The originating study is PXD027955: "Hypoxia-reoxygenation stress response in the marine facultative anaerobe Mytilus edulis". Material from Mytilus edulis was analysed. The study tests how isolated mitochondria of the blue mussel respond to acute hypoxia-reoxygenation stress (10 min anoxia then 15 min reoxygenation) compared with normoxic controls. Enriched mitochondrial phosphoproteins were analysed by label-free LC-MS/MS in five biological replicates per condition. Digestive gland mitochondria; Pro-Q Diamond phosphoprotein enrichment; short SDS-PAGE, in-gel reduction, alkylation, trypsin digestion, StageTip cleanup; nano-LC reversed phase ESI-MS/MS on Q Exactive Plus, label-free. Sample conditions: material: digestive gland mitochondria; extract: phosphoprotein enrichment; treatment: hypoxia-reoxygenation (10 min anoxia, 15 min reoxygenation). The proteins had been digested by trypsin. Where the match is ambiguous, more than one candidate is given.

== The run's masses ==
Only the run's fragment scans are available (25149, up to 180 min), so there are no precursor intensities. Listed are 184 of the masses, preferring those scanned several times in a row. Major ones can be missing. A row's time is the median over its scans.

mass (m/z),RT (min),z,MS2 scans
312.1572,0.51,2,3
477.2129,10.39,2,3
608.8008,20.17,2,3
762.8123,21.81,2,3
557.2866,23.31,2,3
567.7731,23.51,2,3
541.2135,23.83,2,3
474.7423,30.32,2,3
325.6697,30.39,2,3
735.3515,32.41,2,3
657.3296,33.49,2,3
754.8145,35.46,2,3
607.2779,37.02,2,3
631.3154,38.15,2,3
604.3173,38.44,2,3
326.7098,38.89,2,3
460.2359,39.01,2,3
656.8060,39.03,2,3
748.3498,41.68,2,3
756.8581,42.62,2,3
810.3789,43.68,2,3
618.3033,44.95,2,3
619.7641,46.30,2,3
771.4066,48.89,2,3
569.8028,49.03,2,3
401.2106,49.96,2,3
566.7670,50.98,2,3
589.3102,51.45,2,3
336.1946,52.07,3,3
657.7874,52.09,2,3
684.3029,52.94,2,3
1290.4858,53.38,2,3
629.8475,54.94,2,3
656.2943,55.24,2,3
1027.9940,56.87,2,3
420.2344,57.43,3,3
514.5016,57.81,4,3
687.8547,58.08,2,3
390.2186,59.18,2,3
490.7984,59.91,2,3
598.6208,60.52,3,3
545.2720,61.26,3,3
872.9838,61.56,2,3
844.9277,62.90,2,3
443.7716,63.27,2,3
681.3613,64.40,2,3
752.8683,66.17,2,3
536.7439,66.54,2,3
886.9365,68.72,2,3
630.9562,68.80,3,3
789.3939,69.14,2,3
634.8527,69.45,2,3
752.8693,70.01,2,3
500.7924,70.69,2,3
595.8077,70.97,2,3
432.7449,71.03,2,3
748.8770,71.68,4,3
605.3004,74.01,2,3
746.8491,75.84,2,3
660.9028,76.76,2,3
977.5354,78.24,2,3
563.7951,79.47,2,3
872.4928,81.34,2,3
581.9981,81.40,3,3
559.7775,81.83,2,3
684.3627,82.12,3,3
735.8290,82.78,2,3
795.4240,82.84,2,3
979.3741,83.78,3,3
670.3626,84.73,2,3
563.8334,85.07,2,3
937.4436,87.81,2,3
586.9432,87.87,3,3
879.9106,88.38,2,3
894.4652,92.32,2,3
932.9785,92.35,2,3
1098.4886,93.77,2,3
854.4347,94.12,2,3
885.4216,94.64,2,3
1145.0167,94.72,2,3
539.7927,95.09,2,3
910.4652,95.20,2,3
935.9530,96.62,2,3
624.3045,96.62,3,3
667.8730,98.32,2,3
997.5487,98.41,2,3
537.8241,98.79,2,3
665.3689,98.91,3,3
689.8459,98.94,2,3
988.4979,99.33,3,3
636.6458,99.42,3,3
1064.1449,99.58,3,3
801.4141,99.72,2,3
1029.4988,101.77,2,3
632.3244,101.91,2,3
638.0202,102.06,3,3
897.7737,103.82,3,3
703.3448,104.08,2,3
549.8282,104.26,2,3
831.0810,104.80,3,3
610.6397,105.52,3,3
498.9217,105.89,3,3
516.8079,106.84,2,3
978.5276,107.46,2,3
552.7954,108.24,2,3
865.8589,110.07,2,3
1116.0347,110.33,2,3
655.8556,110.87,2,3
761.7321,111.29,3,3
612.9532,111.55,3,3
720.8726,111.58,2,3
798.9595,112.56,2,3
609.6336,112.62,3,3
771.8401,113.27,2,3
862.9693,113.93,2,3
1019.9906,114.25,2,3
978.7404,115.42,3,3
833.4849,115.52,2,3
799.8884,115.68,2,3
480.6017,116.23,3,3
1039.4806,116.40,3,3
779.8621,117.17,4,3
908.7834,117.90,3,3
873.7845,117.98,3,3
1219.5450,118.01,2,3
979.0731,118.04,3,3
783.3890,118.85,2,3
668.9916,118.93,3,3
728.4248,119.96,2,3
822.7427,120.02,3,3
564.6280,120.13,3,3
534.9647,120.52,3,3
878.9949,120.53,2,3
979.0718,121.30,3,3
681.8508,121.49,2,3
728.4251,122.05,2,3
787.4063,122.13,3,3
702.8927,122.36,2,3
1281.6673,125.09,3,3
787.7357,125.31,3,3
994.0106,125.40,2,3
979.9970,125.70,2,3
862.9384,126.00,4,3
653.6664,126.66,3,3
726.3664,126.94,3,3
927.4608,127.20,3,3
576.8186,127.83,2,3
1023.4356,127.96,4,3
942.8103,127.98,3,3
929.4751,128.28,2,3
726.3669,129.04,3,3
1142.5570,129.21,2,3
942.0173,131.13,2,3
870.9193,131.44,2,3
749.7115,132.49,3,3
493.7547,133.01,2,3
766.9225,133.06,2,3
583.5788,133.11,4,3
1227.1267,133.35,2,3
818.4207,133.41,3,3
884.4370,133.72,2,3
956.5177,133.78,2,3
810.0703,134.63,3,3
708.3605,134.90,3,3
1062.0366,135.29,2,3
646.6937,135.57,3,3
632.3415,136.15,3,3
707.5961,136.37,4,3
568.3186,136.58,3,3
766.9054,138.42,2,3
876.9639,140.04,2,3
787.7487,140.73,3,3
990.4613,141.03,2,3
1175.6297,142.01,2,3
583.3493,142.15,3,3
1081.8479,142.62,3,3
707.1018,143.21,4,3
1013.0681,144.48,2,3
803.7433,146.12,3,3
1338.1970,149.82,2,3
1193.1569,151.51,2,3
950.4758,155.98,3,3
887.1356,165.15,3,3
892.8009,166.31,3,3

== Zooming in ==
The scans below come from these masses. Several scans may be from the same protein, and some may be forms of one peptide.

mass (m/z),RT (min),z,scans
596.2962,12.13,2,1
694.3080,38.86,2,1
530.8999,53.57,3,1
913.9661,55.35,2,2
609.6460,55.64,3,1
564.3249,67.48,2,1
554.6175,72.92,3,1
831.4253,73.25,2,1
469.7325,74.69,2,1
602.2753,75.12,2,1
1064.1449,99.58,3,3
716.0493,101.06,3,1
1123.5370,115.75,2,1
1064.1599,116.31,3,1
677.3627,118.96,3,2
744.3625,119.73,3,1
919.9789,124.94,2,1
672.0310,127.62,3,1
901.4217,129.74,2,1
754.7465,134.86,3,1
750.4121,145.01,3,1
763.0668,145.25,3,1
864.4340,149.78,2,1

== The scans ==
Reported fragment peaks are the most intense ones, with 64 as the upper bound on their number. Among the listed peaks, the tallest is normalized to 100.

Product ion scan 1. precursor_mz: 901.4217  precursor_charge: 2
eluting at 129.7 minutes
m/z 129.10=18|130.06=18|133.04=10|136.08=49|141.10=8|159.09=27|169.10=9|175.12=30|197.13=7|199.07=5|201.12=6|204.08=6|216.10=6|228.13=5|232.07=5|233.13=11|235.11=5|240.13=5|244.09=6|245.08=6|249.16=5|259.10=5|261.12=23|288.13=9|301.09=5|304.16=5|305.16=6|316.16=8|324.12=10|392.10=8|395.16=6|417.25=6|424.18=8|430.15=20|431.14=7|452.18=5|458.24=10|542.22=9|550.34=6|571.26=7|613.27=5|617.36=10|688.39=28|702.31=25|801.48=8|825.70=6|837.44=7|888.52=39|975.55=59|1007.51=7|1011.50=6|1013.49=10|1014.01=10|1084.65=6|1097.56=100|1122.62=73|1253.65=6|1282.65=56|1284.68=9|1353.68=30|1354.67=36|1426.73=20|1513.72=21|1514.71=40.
Leading candidate: WTC[Carbamidomethyl]AC[Carbamidomethyl]FSSIASLIER with an M+1 precursor
Confidence in the match: near certain, 99%
From: Uncharacterized protein (MEDL_53270, A0A8S3UF80)
Ion assignments:
175.12 → y1
304.16 → y2
417.25 → y3
617.36 → y5
688.39 → y6
801.48 → y7
888.52 → y8
975.55 → y9
1122.62 → y10
1282.65 → y11
1353.68 → y12
1513.72 → y13
288.13 → b2
430.15 → b3-H2O
201.12 → int. SI
204.08 → int. C[Carbamidomethyl]A-CO
232.07 → int. C[Carbamidomethyl]A
235.11 → int. FS
392.10 → int. C[Carbamidomethyl]AC[Carbamidomethyl]
133.04 → C(cam) immonium
159.09 → W immonium
1354.67 → y12 isotope

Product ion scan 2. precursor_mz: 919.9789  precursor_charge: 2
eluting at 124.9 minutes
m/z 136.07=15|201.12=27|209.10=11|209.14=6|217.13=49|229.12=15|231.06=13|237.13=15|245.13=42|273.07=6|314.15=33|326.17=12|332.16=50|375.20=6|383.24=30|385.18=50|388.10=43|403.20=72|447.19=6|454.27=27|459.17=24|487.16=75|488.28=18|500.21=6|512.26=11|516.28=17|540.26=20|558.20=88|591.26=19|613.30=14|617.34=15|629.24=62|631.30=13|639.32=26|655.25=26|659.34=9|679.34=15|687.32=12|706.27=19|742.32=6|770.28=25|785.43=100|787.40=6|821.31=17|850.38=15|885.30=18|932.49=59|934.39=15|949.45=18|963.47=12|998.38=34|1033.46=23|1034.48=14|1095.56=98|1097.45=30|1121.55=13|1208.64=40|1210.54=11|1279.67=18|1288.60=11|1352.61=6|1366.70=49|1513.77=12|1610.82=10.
Leading candidate: DIPFSAIYFPAYAHVK
Confidence in the match: near certain, 99%
From: SLC25A12_13 (MEDL_17597, A0A8S3R2V2)
Ion assignments:
383.24 → y3
454.27 → y4
617.34 → y5
785.43 → y7
932.49 → y8
1095.56 → y9
1208.64 → y10
1279.67 → y11
1366.70 → y12
1513.77 → y13
1610.82 → y14
229.12 → b2
326.17 → b3
631.30 → b6
613.30 → b6-H2O
201.12 → a2
314.15 → int. PFS-H2O
332.16 → int. PFS
403.20 → int. PFSA
516.28 → int. PFSAI
639.32 → int. PAYAHV
679.34 → int. PFSAIY
136.07 → Y immonium

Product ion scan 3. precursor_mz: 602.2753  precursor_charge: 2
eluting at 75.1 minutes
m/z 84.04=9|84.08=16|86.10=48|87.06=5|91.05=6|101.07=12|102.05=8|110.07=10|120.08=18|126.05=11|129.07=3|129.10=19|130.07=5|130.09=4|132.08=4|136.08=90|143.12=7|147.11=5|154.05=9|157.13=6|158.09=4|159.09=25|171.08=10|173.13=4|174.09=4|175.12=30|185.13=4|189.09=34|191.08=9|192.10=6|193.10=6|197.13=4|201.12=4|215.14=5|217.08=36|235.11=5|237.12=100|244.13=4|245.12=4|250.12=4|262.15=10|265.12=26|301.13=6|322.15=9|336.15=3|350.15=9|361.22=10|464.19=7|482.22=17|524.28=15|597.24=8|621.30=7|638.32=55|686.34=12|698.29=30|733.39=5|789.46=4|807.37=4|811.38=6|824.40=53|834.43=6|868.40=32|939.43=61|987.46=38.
Leading candidate: TYAGITDC[Carbamidomethyl]FR
Confidence in the match: near certain, 98%
From: SLC25A18_22 (MEDL_10367, A0A8S3QK93)
Ion assignments:
175.12 → y1
482.22 → y3
597.24 → y4
698.29 → y5
811.38 → y6
868.40 → y7
939.43 → y8
265.12 → b2
336.15 → b3
158.09 → y1-NH3
237.12 → a2
101.07 → int. AG-CO
129.07 → int. AG
197.13 → int. IT-H2O
215.14 → int. IT
235.11 → int. YA
86.10 → L/I immonium
120.08 → F immonium
136.08 → Y immonium
Likely co-fragmented peptide: SEYWNYVSR, charge 2, m/z 602.28; its peaks: b2 217.08, y2 262.15, y3 361.22, y4 524.28, y5 638.32, y6 824.40, y7 987.46

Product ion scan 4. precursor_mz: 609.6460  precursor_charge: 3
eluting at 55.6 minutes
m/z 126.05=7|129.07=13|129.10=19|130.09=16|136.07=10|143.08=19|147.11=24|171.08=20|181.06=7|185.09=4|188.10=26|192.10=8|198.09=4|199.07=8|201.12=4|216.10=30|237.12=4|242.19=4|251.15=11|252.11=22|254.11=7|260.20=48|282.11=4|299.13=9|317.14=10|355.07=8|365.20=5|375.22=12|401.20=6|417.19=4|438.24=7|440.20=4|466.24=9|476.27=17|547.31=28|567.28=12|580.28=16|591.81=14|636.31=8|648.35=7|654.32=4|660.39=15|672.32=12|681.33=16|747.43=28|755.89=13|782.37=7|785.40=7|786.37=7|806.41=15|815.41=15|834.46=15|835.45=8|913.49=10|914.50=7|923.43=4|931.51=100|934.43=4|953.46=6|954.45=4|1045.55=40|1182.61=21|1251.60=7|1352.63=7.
Leading candidate: NTTSQIHNPSSLATDLK
Confidence in the match: near certain, 99%
From: Uncharacterized protein (MEDL_53270, A0A8S3UF80)
Ion assignments:
147.11 → y1
260.20 → y2
375.22 → y3
476.27 → y4
547.31 → y5
660.39 → y6
747.43 → y7
834.46 → y8
931.51 → y9
1045.55 → y10
1182.61 → y11
591.81 → y11++
648.35 → y12++
755.89 → y14++
806.41 → y15++
216.10 → b2
317.14 → b3
782.37 → b7
129.10 → y1-H2O
130.09 → y1-NH3
242.19 → y2-H2O
913.49 → y9-H2O
198.09 → b2-H2O
199.07 → b2-NH3
299.13 → b3-H2O
440.20 → b8-NH3++
188.10 → a2
185.09 → int. PS
201.12 → int. SL
251.15 → int. IH
252.11 → int. HN

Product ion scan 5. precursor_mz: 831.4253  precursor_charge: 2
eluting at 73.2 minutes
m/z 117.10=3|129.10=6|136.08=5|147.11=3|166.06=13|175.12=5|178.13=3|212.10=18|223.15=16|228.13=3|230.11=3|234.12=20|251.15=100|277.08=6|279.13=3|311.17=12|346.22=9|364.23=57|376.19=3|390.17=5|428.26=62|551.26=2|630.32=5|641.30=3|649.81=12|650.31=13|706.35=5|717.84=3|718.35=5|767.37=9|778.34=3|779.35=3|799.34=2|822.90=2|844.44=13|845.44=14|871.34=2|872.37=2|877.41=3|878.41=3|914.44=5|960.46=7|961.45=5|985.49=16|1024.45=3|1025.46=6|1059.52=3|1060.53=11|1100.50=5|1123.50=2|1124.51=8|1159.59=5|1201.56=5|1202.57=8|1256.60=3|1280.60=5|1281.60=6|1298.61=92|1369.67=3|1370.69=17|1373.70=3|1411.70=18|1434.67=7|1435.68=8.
Leading candidate: LHLPTDAFHSDGPVR
Confidence in the match: near certain, 99%
From: Uncharacterized protein (MEDL_53270, A0A8S3UF80)
Ion assignments:
175.12 → y1
428.26 → y4
630.32 → y6
767.37 → y7
914.44 → y8
985.49 → y9
1100.50 → y10
1201.56 → y11
1298.61 → y12
649.81 → y12++
1411.70 → y13
706.35 → y13++
251.15 → b2
364.23 → b3
1280.60 → y12-H2O
641.30 → y12-NH3++
346.22 → b3-H2O
223.15 → a2
650.31 → y12++ isotope
1281.60 → y12-H2O isotope

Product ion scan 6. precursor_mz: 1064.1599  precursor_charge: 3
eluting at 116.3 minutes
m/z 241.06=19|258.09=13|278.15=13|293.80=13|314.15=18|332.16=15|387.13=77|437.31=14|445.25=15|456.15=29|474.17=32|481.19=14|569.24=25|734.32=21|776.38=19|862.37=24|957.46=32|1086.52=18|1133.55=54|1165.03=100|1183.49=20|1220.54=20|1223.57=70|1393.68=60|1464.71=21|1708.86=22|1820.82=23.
Leading candidate: C[Carbamidomethyl]PESLFQPSFLGM[Oxidation]ESAGIHETTYNSIMK
Confidence in the match: very likely, 90%
From: a variant or close relative of ACTB_G1 (MEDL_9034, A0A8S3QAG3)
Ion assignments:
278.15 → y2
957.46 → y8
1086.52 → y9
1223.57 → y10
1393.68 → y12
1464.71 → y13
776.38 → y14++
1165.03 → y21++
258.09 → b2
387.13 → b3
474.17 → b4
734.32 → b6
862.37 → b7
1220.54 → y22-NH3++
456.15 → b4-H2O
569.24 → b5-H2O
314.15 → int. PSF-H2O
332.16 → int. PSF

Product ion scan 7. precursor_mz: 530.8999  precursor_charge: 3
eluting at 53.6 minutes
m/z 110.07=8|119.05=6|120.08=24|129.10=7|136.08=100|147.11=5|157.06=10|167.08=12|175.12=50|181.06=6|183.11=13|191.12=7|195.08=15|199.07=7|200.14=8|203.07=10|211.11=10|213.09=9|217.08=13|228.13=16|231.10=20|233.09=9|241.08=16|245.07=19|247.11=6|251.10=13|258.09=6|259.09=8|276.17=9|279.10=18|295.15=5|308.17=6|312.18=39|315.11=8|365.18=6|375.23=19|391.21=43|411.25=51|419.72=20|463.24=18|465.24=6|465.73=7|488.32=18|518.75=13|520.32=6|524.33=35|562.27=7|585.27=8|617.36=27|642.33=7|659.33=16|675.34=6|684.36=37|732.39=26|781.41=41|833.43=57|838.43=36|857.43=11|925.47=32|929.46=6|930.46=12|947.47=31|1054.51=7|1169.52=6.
Leading candidate: EEYDESGPC[Carbamidomethyl]IVHR
Confidence in the match: near certain, 99%
From: a variant or close relative of ACTB_G1 (MEDL_9034, A0A8S3QAG3)
Ion assignments:
175.12 → y1
312.18 → y2
411.25 → y3
524.33 → y4
684.36 → y5
781.41 → y6
391.21 → y6++
838.43 → y7
419.72 → y7++
925.47 → y8
463.24 → y8++
1054.51 → y9
1169.52 → y10
585.27 → y10++
259.09 → b2
295.15 → y2-NH3
518.75 → y9-H2O++
241.08 → b2-H2O
231.10 → a2
199.07 → int. ES-H2O
217.08 → int. ES
245.07 → int. DE
251.10 → int. YD-CO
258.09 → int. PC[Carbamidomethyl]
279.10 → int. YD
315.11 → int. GPC[Carbamidomethyl]
110.07 → H immonium
136.08 → Y immonium

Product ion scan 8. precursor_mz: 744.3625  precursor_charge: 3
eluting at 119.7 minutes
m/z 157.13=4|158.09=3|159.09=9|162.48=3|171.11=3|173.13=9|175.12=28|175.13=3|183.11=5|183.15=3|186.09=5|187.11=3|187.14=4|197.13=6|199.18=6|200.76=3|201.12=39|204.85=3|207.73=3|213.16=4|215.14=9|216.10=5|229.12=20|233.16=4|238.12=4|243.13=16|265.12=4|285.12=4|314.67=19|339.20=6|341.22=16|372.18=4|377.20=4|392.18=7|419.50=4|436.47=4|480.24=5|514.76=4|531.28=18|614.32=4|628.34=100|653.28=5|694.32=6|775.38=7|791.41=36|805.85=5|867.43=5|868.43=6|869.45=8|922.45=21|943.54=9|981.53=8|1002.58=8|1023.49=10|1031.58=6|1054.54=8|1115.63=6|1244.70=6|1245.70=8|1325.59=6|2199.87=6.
Leading candidate: DLYSNTVLSGGTTMYPGIADR
Confidence in the match: very likely, 90%
From: a variant or close relative of ACTB_G1 (MEDL_9034, A0A8S3QAG3)
Ion assignments:
175.12 → y1
531.28 → y5
628.34 → y6
314.67 → y6++
791.41 → y7
922.45 → y8
1023.49 → y9
229.12 → b2
392.18 → b3
694.32 → b6
158.09 → y1-NH3
868.43 → y17-NH3++
775.38 → b7-H2O
201.12 → a2
171.11 → int. GI
213.16 → int. VL
216.10 → int. NT
339.20 → int. PGIA

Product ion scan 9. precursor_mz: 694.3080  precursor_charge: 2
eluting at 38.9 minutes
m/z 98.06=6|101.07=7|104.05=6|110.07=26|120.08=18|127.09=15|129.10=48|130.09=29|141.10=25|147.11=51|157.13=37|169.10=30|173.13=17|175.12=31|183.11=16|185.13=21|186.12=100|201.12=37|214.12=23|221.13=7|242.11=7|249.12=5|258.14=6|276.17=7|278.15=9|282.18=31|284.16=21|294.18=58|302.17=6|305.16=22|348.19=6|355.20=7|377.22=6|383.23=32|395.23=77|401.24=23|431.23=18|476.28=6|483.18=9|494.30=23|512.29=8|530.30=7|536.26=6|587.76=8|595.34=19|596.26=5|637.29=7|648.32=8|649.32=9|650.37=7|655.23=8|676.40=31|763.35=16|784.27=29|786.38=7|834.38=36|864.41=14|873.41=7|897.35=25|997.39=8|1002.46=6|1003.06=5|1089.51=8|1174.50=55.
Leading candidate: NVGDESHEEIMK
Confidence in the match: near certain, 99%
From: SRGAP (MEDL_34424, A0A8S3SW40)
Ion assignments:
147.11 → y1
278.15 → y2
649.32 → y5
786.38 → y6
873.41 → y7
1002.46 → y8
1174.50 → y10
587.76 → y10++
637.29 → y11++
214.12 → b2
997.39 → b9
129.10 → y1-H2O
130.09 → y1-NH3
186.12 → a2
483.18 → int. ESHE
104.05 → M immonium
110.07 → H immonium

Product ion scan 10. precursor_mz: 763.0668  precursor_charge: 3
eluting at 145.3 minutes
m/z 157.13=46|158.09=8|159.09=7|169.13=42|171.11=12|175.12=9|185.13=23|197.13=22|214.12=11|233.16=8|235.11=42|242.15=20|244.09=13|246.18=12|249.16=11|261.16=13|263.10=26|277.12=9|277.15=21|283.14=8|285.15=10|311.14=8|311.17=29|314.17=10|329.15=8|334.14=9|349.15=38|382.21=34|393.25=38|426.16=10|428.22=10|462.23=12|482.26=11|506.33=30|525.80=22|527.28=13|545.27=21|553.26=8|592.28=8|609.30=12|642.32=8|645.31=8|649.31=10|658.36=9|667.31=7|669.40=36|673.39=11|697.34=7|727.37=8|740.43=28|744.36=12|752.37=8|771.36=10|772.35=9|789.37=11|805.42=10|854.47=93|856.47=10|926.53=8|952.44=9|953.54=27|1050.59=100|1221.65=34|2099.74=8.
Leading candidate: ALENVDFYLGNPVNAYLFVK with an M+1 precursor
Confidence in the match: near certain, 99%
From: procollagen-proline 4-dioxygenase (MEDL_30226, A0A8S3S615)
Ion assignments:
246.18 → y2
393.25 → y3
197.13 → y3++
506.33 → y4
669.40 → y5
740.43 → y6
854.47 → y7
953.54 → y8
1050.59 → y9
525.80 → y9++
1221.65 → y11
185.13 → b2
314.17 → b3
428.22 → b4
527.28 → b5
789.37 → b7
952.44 → b8
771.36 → b7-H2O
772.35 → b7-NH3
157.13 → a2
171.11 → int. LG
214.12 → int. NV
233.16 → int. LF-CO
235.11 → int. AY
244.09 → int. EN
249.16 → int. YL-CO
261.16 → int. LF
263.10 → int. DF
277.15 → int. YL
283.14 → int. FY-CO
285.15 → int. LGN
311.14 → int. FY
311.17 → int. NPV
329.15 → int. NVD
349.15 → int. NAY
382.21 → int. LGNP
426.16 → int. DFY
462.23 → int. NAYL
545.27 → int. PVNAY
658.36 → int. PVNAYL

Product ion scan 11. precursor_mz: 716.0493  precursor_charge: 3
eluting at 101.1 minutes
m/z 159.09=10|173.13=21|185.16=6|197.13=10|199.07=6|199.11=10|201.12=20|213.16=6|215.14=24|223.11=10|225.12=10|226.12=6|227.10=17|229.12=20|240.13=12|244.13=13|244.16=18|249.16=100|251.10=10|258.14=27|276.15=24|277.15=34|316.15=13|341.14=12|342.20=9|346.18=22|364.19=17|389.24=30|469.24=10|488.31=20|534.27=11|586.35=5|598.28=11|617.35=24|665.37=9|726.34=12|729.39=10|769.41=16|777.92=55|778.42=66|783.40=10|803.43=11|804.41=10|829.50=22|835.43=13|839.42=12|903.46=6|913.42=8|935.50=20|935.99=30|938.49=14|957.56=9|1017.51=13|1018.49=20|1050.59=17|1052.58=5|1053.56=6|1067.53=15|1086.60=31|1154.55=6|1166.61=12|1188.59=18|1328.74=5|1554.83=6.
Leading candidate: LYSLDPENKEQLVEVIEK
Confidence in the match: near certain, 99%
From: AP-3 complex subunit beta (MEDL_63553, A0A8S3V666)
Ion assignments:
276.15 → y2
389.24 → y3
488.31 → y4
617.35 → y5
829.50 → y7
957.56 → y8
1086.60 → y9
1328.74 → y11
729.39 → y12++
1554.83 → y13
777.92 → y13++
835.43 → y14++
935.50 → y16++
277.15 → b2
364.19 → b3
935.99 → b16++
258.14 → y2-H2O
769.41 → y13-NH3++
346.18 → b3-H2O
249.16 → a2
173.13 → int. SL-CO
185.16 → int. LV-CO
199.11 → int. PE-CO
201.12 → int. SL
213.16 → int. LV
223.11 → int. YS-CO
227.10 → int. PE
229.12 → int. LD
251.10 → int. YS
316.15 → int. SLD
341.14 → int. PEN
342.20 → int. LVE
469.24 → int. PENK
598.28 → int. PENKE
726.34 → int. PENKEQ
778.42 → y13++ isotope

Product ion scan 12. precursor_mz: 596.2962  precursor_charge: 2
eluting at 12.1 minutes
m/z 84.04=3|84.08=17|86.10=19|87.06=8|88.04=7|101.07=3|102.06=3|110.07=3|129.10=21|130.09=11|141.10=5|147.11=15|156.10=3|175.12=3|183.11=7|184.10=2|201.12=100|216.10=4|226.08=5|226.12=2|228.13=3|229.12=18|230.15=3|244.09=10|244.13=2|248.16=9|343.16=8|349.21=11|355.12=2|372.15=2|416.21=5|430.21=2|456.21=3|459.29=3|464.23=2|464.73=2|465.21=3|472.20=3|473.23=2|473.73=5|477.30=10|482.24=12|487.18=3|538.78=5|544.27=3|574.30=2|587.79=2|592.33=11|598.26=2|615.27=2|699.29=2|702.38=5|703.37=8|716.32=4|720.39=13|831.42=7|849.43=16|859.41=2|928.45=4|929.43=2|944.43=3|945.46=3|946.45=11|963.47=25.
Leading candidate: DLNEQDKTTK
Confidence in the match: near certain, 99%
From: Uncharacterized protein (MEDL_53270, A0A8S3UF80)
Ion assignments:
147.11 → y1
248.16 → y2
349.21 → y3
477.30 → y4
592.33 → y5
720.39 → y6
849.43 → y7
963.47 → y8
482.24 → y8++
538.78 → y9++
229.12 → b2
343.16 → b3
472.20 → b4
944.43 → b8
129.10 → y1-H2O
130.09 → y1-NH3
230.15 → y2-H2O
459.29 → y4-H2O
702.38 → y6-H2O
703.37 → y6-NH3
831.42 → y7-H2O
416.21 → y7-H2O++
945.46 → y8-H2O
946.45 → y8-NH3
473.23 → y8-H2O++
473.73 → y8-NH3++
88.04 → a1
201.12 → a2
587.79 → p-NH3++
216.10 → int. NE-CO
226.08 → int. NE-H2O
228.13 → int. LN
244.09 → int. NE
244.13 → int. DK
372.15 → int. NEQ
487.18 → int. NEQD
84.04 → E-H2O immonium
84.08 → K-NH3 immonium
86.10 → L/I immonium
87.06 → N immonium
101.07 → Q immonium
102.06 → E immonium

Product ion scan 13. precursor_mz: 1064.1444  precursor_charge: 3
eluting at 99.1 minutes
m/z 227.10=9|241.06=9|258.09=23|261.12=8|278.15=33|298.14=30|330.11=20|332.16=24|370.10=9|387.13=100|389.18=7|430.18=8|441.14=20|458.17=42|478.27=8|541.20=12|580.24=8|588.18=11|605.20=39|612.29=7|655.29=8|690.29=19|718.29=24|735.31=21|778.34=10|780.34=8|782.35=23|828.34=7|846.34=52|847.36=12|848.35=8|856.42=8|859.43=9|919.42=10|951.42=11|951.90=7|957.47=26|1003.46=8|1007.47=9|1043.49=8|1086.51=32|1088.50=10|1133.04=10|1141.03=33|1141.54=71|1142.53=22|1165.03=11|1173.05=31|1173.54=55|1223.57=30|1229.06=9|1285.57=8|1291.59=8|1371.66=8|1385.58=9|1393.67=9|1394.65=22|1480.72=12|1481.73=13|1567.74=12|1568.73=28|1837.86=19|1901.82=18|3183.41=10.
Leading candidate: C[Carbamidomethyl]PEAM[Oxidation]LQPSFLGM[Oxidation]ESSGLHETTYNSIMK
Confidence in the match: near certain, 99%
From: a variant or close relative of ACTB_G1 (MEDL_9034, A0A8S3QAG3)
Ion assignments:
278.15 → y2
478.27 → y4
856.42 → y7
957.47 → y8
1086.51 → y9
1223.57 → y10
612.29 → y10++
1393.67 → y12
1480.72 → y13
1567.74 → y14
1007.47 → y18++
1173.05 → y21++
258.09 → b2
387.13 → b3
458.17 → b4
605.20 → b5
718.29 → b6
846.34 → b7
261.12 → y2-NH3
1141.03 → y21-CH4SO++
541.20 → b5-CH4SO
782.35 → b7-CH4SO
828.34 → b7-H2O
430.18 → a4
690.29 → a6
227.10 → int. PE
298.14 → int. PEA
332.16 → int. PSF
1141.54 → y21-CH4SO++ isotope
1173.54 → y21++ isotope
1481.73 → y13 isotope

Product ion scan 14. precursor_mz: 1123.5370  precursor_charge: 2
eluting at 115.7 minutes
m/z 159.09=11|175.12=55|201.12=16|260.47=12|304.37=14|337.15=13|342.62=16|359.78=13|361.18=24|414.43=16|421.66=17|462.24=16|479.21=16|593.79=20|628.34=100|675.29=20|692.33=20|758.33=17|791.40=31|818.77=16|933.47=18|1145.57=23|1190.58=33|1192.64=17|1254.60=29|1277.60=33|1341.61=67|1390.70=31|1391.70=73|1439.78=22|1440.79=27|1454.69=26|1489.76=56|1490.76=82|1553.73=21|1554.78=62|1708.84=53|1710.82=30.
Leading candidate: DLYSNVVLSGGTTM[Oxidation]YPGIADR with an M+1 precursor
Confidence in the match: likely, 80%
Runners-up: DLYSN[Deamidated]VVLSGGTTM[Oxidation]YPGIADR (long shot, 10%)
From: a variant or close relative of ACTB_G1 (MEDL_9034, A0A8S3QAG3)
Ion assignments (first sequence):
175.12 → y1
361.18 → y3
628.34 → y6
1254.60 → y12
1341.61 → y13
479.21 → b4
692.33 → b6
791.40 → b7
1454.69 → b14
1190.58 → y12-CH4SO
1390.70 → y14-CH4SO
675.29 → b6-NH3
201.12 → a2
1391.70 → y14-CH4SO isotope

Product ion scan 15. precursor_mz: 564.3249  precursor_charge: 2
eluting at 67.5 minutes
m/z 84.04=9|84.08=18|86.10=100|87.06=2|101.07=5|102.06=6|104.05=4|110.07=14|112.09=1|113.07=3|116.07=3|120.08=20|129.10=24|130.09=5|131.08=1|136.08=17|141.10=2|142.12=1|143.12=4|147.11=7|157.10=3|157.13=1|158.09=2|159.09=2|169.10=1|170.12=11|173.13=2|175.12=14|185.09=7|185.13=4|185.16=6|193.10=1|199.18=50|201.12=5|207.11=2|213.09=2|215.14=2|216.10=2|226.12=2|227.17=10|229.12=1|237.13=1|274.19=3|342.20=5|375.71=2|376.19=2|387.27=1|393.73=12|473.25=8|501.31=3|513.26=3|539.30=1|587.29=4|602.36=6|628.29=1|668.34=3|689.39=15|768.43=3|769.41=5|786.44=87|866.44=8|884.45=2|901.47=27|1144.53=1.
Leading candidate: LIDPSTNIVR
Confidence in the match: near certain, 99%
From: APPL1 (MEDL_15621, A0A8S3R1U0)
Ion assignments:
175.12 → y1
274.19 → y2
387.27 → y3
501.31 → y4
602.36 → y5
689.39 → y6
786.44 → y7
393.73 → y7++
901.47 → y8
227.17 → b2
342.20 → b3
158.09 → y1-NH3
768.43 → y7-H2O
769.41 → y7-NH3
199.18 → a2
157.10 → int. PS-CO
185.09 → int. PS
201.12 → int. ID-CO
213.09 → int. DP
216.10 → int. TN
229.12 → int. ID
513.26 → int. PSTNI
86.10 → L/I immonium
87.06 → N immonium
112.09 → R-NH3 immonium

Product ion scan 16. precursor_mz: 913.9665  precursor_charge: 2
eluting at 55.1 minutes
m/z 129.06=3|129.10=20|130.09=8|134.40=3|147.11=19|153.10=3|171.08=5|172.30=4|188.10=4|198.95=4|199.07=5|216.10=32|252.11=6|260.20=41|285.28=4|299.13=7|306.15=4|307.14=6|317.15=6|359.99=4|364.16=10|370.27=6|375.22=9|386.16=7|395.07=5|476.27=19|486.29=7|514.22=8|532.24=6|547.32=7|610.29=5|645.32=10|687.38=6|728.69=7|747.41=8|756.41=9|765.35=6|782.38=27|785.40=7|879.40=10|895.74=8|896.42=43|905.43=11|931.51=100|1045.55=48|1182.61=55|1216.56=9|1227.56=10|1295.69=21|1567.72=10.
Same neutral mass as scan 4, at another charge. Shared peaks include that scan's y2, y3, y4, y5, y7, y9, y10 and y11.
Leading candidate: NTTSQIHNPSSLATDLK
Confidence in the match: near certain, 99%
From: Uncharacterized protein (MEDL_53270, A0A8S3UF80)
Ion assignments:
147.11 → y1
260.20 → y2
375.22 → y3
476.27 → y4
547.32 → y5
747.41 → y7
931.51 → y9
1045.55 → y10
1182.61 → y11
1295.69 → y12
216.10 → b2
317.15 → b3
532.24 → b5
645.32 → b6
782.38 → b7
896.42 → b8
1567.72 → b15
129.10 → y1-H2O
130.09 → y1-NH3
199.07 → b2-NH3
299.13 → b3-H2O
386.16 → b4-H2O
514.22 → b5-H2O
765.35 → b7-NH3
879.40 → b8-NH3
188.10 → a2
252.11 → int. HN

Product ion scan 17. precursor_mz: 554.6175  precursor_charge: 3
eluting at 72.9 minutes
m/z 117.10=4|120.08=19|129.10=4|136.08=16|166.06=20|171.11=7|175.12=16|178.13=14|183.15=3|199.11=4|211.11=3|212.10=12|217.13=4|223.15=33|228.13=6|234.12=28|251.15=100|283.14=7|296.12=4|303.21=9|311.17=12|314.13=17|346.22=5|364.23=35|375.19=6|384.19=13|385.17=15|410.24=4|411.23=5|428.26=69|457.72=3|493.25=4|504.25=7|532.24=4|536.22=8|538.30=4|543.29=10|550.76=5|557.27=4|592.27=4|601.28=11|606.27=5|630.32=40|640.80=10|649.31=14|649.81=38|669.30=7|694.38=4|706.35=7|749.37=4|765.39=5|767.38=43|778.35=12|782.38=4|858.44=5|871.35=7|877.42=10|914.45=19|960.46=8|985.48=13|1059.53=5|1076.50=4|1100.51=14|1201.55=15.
The same neutral mass as scan 5, at another charge and at about the same time. The peaks in common include that scan's y6, y7, y8, y9, y10, y11, y12++ and y13++.
Leading candidate: LHLPTDAFHSDGPVR
Confidence in the match: near certain, 99%
From: Uncharacterized protein (MEDL_53270, A0A8S3UF80)
Ion assignments:
175.12 → y1
428.26 → y4
543.29 → y5
630.32 → y6
767.38 → y7
384.19 → y7++
914.45 → y8
457.72 → y8++
985.48 → y9
493.25 → y9++
1100.51 → y10
550.76 → y10++
1201.55 → y11
601.28 → y11++
649.81 → y12++
706.35 → y13++
251.15 → b2
364.23 → b3
411.23 → y4-NH3
749.37 → y7-H2O
375.19 → y7-H2O++
592.27 → y11-H2O++
640.80 → y12-H2O++
346.22 → b3-H2O
223.15 → a2
171.11 → int. PT-CO
199.11 → int. PT
296.12 → int. PTD-H2O
314.13 → int. PTD
385.17 → int. PTDA
532.24 → int. PTDAF
669.30 → int. PTDAFH
120.08 → F immonium

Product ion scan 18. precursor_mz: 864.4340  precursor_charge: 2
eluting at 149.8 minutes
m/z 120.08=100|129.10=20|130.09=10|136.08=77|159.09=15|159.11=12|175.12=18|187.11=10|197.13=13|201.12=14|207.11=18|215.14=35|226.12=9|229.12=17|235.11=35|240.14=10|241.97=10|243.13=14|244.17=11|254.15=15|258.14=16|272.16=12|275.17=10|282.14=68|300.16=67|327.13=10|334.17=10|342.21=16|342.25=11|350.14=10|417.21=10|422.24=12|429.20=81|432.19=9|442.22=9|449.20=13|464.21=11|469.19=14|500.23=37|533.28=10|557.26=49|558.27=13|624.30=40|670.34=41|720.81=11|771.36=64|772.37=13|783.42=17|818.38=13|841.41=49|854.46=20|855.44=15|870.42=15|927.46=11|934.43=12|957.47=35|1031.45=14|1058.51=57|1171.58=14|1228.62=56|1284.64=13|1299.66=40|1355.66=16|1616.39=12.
Leading candidate: [Acetyl]-ASVEAGITSVFSDFQK
Confidence in the match: very likely, 90%
From: Translin (MEDL_6711, A0A8S3Q9W0)
Ion assignments:
275.17 → y2
422.24 → y3
624.30 → y5
771.36 → y6
870.42 → y7
957.47 → y8
1058.51 → y9
1171.58 → y10
1228.62 → y11
1299.66 → y12
300.16 → b3
429.20 → b4
500.23 → b5
557.26 → b6
670.34 → b7
129.10 → y1-H2O
130.09 → y1-NH3
258.14 → y2-NH3
282.14 → b3-H2O
272.16 → a3
159.11 → int. SV-CO
187.11 → int. SV
197.13 → int. IT-H2O
201.12 → int. VE-CO
207.11 → int. FS-CO
215.14 → int. IT
229.12 → int. VE
235.11 → int. FS
334.17 → int. SVF
350.14 → int. FSD
449.20 → int. VFSD
120.08 → F immonium

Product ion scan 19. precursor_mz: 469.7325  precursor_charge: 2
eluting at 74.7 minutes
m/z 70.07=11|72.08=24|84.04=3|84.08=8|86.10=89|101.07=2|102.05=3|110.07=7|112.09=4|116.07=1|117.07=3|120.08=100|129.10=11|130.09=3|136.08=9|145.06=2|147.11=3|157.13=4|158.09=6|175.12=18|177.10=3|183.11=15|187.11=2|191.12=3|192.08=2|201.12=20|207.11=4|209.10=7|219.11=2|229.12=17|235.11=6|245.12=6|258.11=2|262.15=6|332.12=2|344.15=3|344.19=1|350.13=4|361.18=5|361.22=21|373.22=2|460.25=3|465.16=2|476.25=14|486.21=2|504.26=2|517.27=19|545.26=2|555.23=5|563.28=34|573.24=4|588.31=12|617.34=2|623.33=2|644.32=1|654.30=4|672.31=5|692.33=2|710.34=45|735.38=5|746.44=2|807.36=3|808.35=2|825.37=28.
Leading candidate: LDFSDVSR
Confidence in the match: near certain, 99%
From: Uncharacterized protein (MEDL_53270, A0A8S3UF80)
Ion assignments:
175.12 → y1
262.15 → y2
361.22 → y3
476.25 → y4
563.28 → y5
710.34 → y6
825.37 → y7
229.12 → b2
158.09 → y1-NH3
245.12 → y2-NH3
344.19 → y3-NH3
545.26 → y5-H2O
692.33 → y6-H2O
807.36 → y7-H2O
808.35 → y7-NH3
201.12 → a2
187.11 → int. VS
207.11 → int. FS-CO
235.11 → int. FS
332.12 → int. DFS-H2O
350.13 → int. DFS
465.16 → int. DFSD
72.08 → V immonium
86.10 → L/I immonium
112.09 → R-NH3 immonium
120.08 → F immonium

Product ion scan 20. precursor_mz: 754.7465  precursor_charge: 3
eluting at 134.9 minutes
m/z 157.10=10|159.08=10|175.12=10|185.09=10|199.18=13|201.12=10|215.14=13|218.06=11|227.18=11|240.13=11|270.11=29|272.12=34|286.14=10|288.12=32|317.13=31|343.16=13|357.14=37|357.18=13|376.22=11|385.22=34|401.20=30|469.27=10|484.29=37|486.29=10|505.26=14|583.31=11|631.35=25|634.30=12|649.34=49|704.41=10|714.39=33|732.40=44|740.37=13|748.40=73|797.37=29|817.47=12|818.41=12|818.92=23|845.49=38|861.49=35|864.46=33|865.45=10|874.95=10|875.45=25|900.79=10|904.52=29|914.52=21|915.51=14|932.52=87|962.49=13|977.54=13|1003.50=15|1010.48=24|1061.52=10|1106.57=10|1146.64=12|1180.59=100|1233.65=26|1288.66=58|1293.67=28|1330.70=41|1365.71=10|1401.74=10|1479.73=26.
Leading candidate: RLDVFTLSPSGDLIVC[Carbamidomethyl]ITQK
Confidence in the match: near certain, 99%
From: Uncharacterized protein (MEDL_53270, A0A8S3UF80)
Ion assignments:
376.22 → y3
649.34 → y5
748.40 → y6
861.49 → y7
1233.65 → y11
1330.70 → y12
385.22 → b3
484.29 → b4
631.35 → b5
732.40 → b6
845.49 → b7
932.52 → b8
1288.66 → b12
1401.74 → b13
714.39 → b6-H2O
914.52 → b8-H2O
915.51 → b8-NH3
704.41 → a6
904.52 → a8
157.10 → int. SP-CO
185.09 → int. SP
199.18 → int. LI-CO
201.12 → int. LS
215.14 → int. TL
227.18 → int. LI
272.12 → int. SPS
286.14 → int. GDL
357.14 → int. PSGD
583.31 → int. PSGDLI

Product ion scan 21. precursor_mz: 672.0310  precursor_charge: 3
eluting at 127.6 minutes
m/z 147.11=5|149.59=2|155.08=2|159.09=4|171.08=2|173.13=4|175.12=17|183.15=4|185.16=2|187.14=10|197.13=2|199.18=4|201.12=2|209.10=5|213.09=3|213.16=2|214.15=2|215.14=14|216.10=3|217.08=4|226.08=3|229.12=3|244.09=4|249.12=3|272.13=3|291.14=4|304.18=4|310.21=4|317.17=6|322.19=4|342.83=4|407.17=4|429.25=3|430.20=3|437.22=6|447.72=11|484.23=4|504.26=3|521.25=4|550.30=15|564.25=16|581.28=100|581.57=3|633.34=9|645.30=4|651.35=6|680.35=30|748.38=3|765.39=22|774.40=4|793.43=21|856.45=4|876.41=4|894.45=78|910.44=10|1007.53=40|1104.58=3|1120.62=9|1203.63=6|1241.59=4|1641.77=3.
Leading candidate: HALDLTNELLTLVPGHDR
Confidence in the match: near certain, 99%
From: procollagen-proline 4-dioxygenase (MEDL_30226, A0A8S3S615)
Ion assignments:
175.12 → y1
484.23 → y4
581.28 → y5
291.14 → y5++
680.35 → y6
793.43 → y7
209.10 → b2
322.19 → b3
437.22 → b4
550.30 → b5
651.35 → b6
765.39 → b7
894.45 → b8
447.72 → b8++
1007.53 → b9
504.26 → b9++
1120.62 → b10
272.13 → y2-H2O
564.25 → y5-NH3
304.18 → b3-H2O
633.34 → b6-H2O
317.17 → b6-H2O++
876.41 → b8-H2O
1203.63 → b11-H2O
155.08 → int. PG
185.16 → int. LV-CO
187.14 → int. LT-CO
197.13 → int. VP
201.12 → int. LD-CO
213.16 → int. LV
215.14 → int. LT
216.10 → int. TN
226.08 → int. NE-H2O
229.12 → int. LD
244.09 → int. NE
310.21 → int. LVP
407.17 → int. PGHD

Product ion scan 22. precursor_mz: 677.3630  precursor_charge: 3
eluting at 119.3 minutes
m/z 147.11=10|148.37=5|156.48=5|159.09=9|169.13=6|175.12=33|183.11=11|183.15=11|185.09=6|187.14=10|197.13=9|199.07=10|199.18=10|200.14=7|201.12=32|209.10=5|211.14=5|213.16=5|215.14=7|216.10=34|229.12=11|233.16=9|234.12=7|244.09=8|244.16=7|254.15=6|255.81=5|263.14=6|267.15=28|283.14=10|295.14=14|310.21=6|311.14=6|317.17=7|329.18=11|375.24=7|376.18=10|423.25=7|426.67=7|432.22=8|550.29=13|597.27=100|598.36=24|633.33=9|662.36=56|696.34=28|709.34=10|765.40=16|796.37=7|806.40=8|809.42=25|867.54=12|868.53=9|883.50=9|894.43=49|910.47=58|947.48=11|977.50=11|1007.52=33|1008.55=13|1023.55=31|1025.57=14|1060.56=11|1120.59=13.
Relative to scan 21, the neutral mass is about 16.00 Da heavier. Recurring here: scan 21's b2, b5, b8, b9 and y1. Shifted by that mass: that scan's y5 to 597.27, y6 to 696.34, y7 to 809.42.
Leading candidate: HALDLTNELLTLVP[Oxidation]GHDR
Confidence in the match: likely, 65%
Runners-up: HALDLTNELLTLVPGH[Oxidation]DR (long shot, 10%)
From: procollagen-proline 4-dioxygenase (MEDL_30226, A0A8S3S615), if the peptide is right
Ion assignments (first sequence):
175.12 → y1
597.27 → y5
696.34 → y6
809.42 → y7
910.47 → y8
1023.55 → y9
209.10 → b2
550.29 → b5
894.43 → b8
1007.52 → b9
1120.59 → b10
633.33 → b6-H2O
317.17 → b6-H2O++
765.40 → b14-NH3++
187.14 → int. LT-CO
197.13 → int. LT-H2O
201.12 → int. LD-CO
213.16 → int. LV
215.14 → int. LT
216.10 → int. TN
229.12 → int. LD
244.09 → int. NE
329.18 → int. LTN

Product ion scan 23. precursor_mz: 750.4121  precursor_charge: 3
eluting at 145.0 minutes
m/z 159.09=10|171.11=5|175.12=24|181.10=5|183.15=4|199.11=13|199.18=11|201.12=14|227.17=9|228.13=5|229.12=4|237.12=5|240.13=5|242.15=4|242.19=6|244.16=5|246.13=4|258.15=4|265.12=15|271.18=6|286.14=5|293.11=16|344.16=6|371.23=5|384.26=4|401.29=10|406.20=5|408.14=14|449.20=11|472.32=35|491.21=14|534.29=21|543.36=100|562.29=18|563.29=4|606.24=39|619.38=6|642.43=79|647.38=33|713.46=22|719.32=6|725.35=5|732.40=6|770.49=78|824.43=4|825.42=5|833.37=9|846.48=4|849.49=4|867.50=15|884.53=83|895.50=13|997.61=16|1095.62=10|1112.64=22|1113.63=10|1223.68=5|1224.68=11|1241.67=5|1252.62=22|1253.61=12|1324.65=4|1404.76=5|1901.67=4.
Leading candidate: LKEYLPTYEDLNGAVAALLR
Confidence in the match: near certain, 99%
From: procollagen-proline 4-dioxygenase (MEDL_30226, A0A8S3S615)
Ion assignments:
175.12 → y1
401.29 → y3
472.32 → y4
543.36 → y5
642.43 → y6
713.46 → y7
770.49 → y8
884.53 → y9
997.61 → y10
1112.64 → y11
1241.67 → y12
1404.76 → y13
242.19 → b2
371.23 → b3
534.29 → b4
647.38 → b5
1252.62 → b10
271.18 → y2-NH3
384.26 → y3-NH3
867.50 → y9-NH3
1095.62 → y11-NH3
1223.68 → y12-H2O
619.38 → a5
171.11 → int. AV
181.10 → int. PT-H2O
199.11 → int. PT
199.18 → int. LL-CO
201.12 → int. DL-CO
227.17 → int. LL
228.13 → int. LN
229.12 → int. DL
237.12 → int. TY-CO
240.13 → int. KE-H2O
242.15 → int. AVA
258.15 → int. KE
265.12 → int. TY
293.11 → int. EY
406.20 → int. EYL
408.14 → int. YED
491.21 → int. PTYE
606.24 → int. PTYED
719.32 → int. PTYEDL

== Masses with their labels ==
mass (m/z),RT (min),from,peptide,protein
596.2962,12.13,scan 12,DLNEQDKTTK,Uncharacterized protein (A0A8S3UF80)
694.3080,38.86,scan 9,NVGDESHEEIMK,SRGAP (A0A8S3SW40)
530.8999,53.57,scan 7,EEYDESGPC[Carbamidomethyl]IVHR,a variant or close relative of ACTB_G1 (A0A8S3QAG3)
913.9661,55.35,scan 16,NTTSQIHNPSSLATDLK,Uncharacterized protein (A0A8S3UF80)
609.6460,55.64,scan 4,NTTSQIHNPSSLATDLK,Uncharacterized protein (A0A8S3UF80)
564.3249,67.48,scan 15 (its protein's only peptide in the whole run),LIDPSTNIVR,APPL1 (A0A8S3R1U0) (rests on one peptide)
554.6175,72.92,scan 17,LHLPTDAFHSDGPVR,Uncharacterized protein (A0A8S3UF80)
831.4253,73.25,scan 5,LHLPTDAFHSDGPVR,Uncharacterized protein (A0A8S3UF80)
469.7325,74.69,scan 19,LDFSDVSR,Uncharacterized protein (A0A8S3UF80)
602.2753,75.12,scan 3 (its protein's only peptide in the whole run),TYAGITDC[Carbamidomethyl]FR,SLC25A18_22 (A0A8S3QK93) (rests on one peptide)
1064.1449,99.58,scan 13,C[Carbamidomethyl]PEAM[Oxidation]LQPSFLGM[Oxidation]ESSGLHETTYNSIMK,a variant or close relative of ACTB_G1 (A0A8S3QAG3)
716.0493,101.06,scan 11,LYSLDPENKEQLVEVIEK,AP-3 complex subunit beta (A0A8S3V666)
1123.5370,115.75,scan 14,DLYSNVVLSGGTTM[Oxidation]YPGIADR with an M+1 precursor (uncertain),a variant or close relative of ACTB_G1 (A0A8S3QAG3)
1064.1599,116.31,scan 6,C[Carbamidomethyl]PESLFQPSFLGM[Oxidation]ESAGIHETTYNSIMK,a variant or close relative of ACTB_G1 (A0A8S3QAG3)
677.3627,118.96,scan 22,HALDLTNELLTLVP[Oxidation]GHDR (uncertain),"procollagen-proline 4-dioxygenase (A0A8S3S615), if the peptide is right"
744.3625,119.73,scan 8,DLYSNTVLSGGTTMYPGIADR,a variant or close relative of ACTB_G1 (A0A8S3QAG3)
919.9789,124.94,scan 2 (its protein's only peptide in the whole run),DIPFSAIYFPAYAHVK,SLC25A12_13 (A0A8S3R2V2) (rests on one peptide)
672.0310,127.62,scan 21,HALDLTNELLTLVPGHDR,procollagen-proline 4-dioxygenase (A0A8S3S615)
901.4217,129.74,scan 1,WTC[Carbamidomethyl]AC[Carbamidomethyl]FSSIASLIER with an M+1 precursor,Uncharacterized protein (A0A8S3UF80)
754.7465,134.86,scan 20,RLDVFTLSPSGDLIVC[Carbamidomethyl]ITQK,Uncharacterized protein (A0A8S3UF80)
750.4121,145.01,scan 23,LKEYLPTYEDLNGAVAALLR,procollagen-proline 4-dioxygenase (A0A8S3S615)
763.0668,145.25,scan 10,ALENVDFYLGNPVNAYLFVK with an M+1 precursor,procollagen-proline 4-dioxygenase (A0A8S3S615)
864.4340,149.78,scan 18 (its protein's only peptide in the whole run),[Acetyl]-ASVEAGITSVFSDFQK,Translin (A0A8S3Q9W0) (rests on one peptide)

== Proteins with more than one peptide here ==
- Scans 1, 4, 5, 12, 16, 17, 19 and 20: 6 peptides of Uncharacterized protein (MEDL_53270, A0A8S3UF80). These scans cover residues 64-73, 155-162, 248-282, 348-364 and 406-420 of its 458 residues.
- Scans 6, 7, 8, 13 and 14: 5 peptides of ACTB_G1 (MEDL_9034, A0A8S3QAG3) or of its close relatives.
- Scans 10, 21 and 23: 3 peptides of procollagen-proline 4-dioxygenase (MEDL_30226, A0A8S3S615). These scans cover residues 70-89, 118-137 and 268-285 of its 586 residues. Scan 22 may belong here too.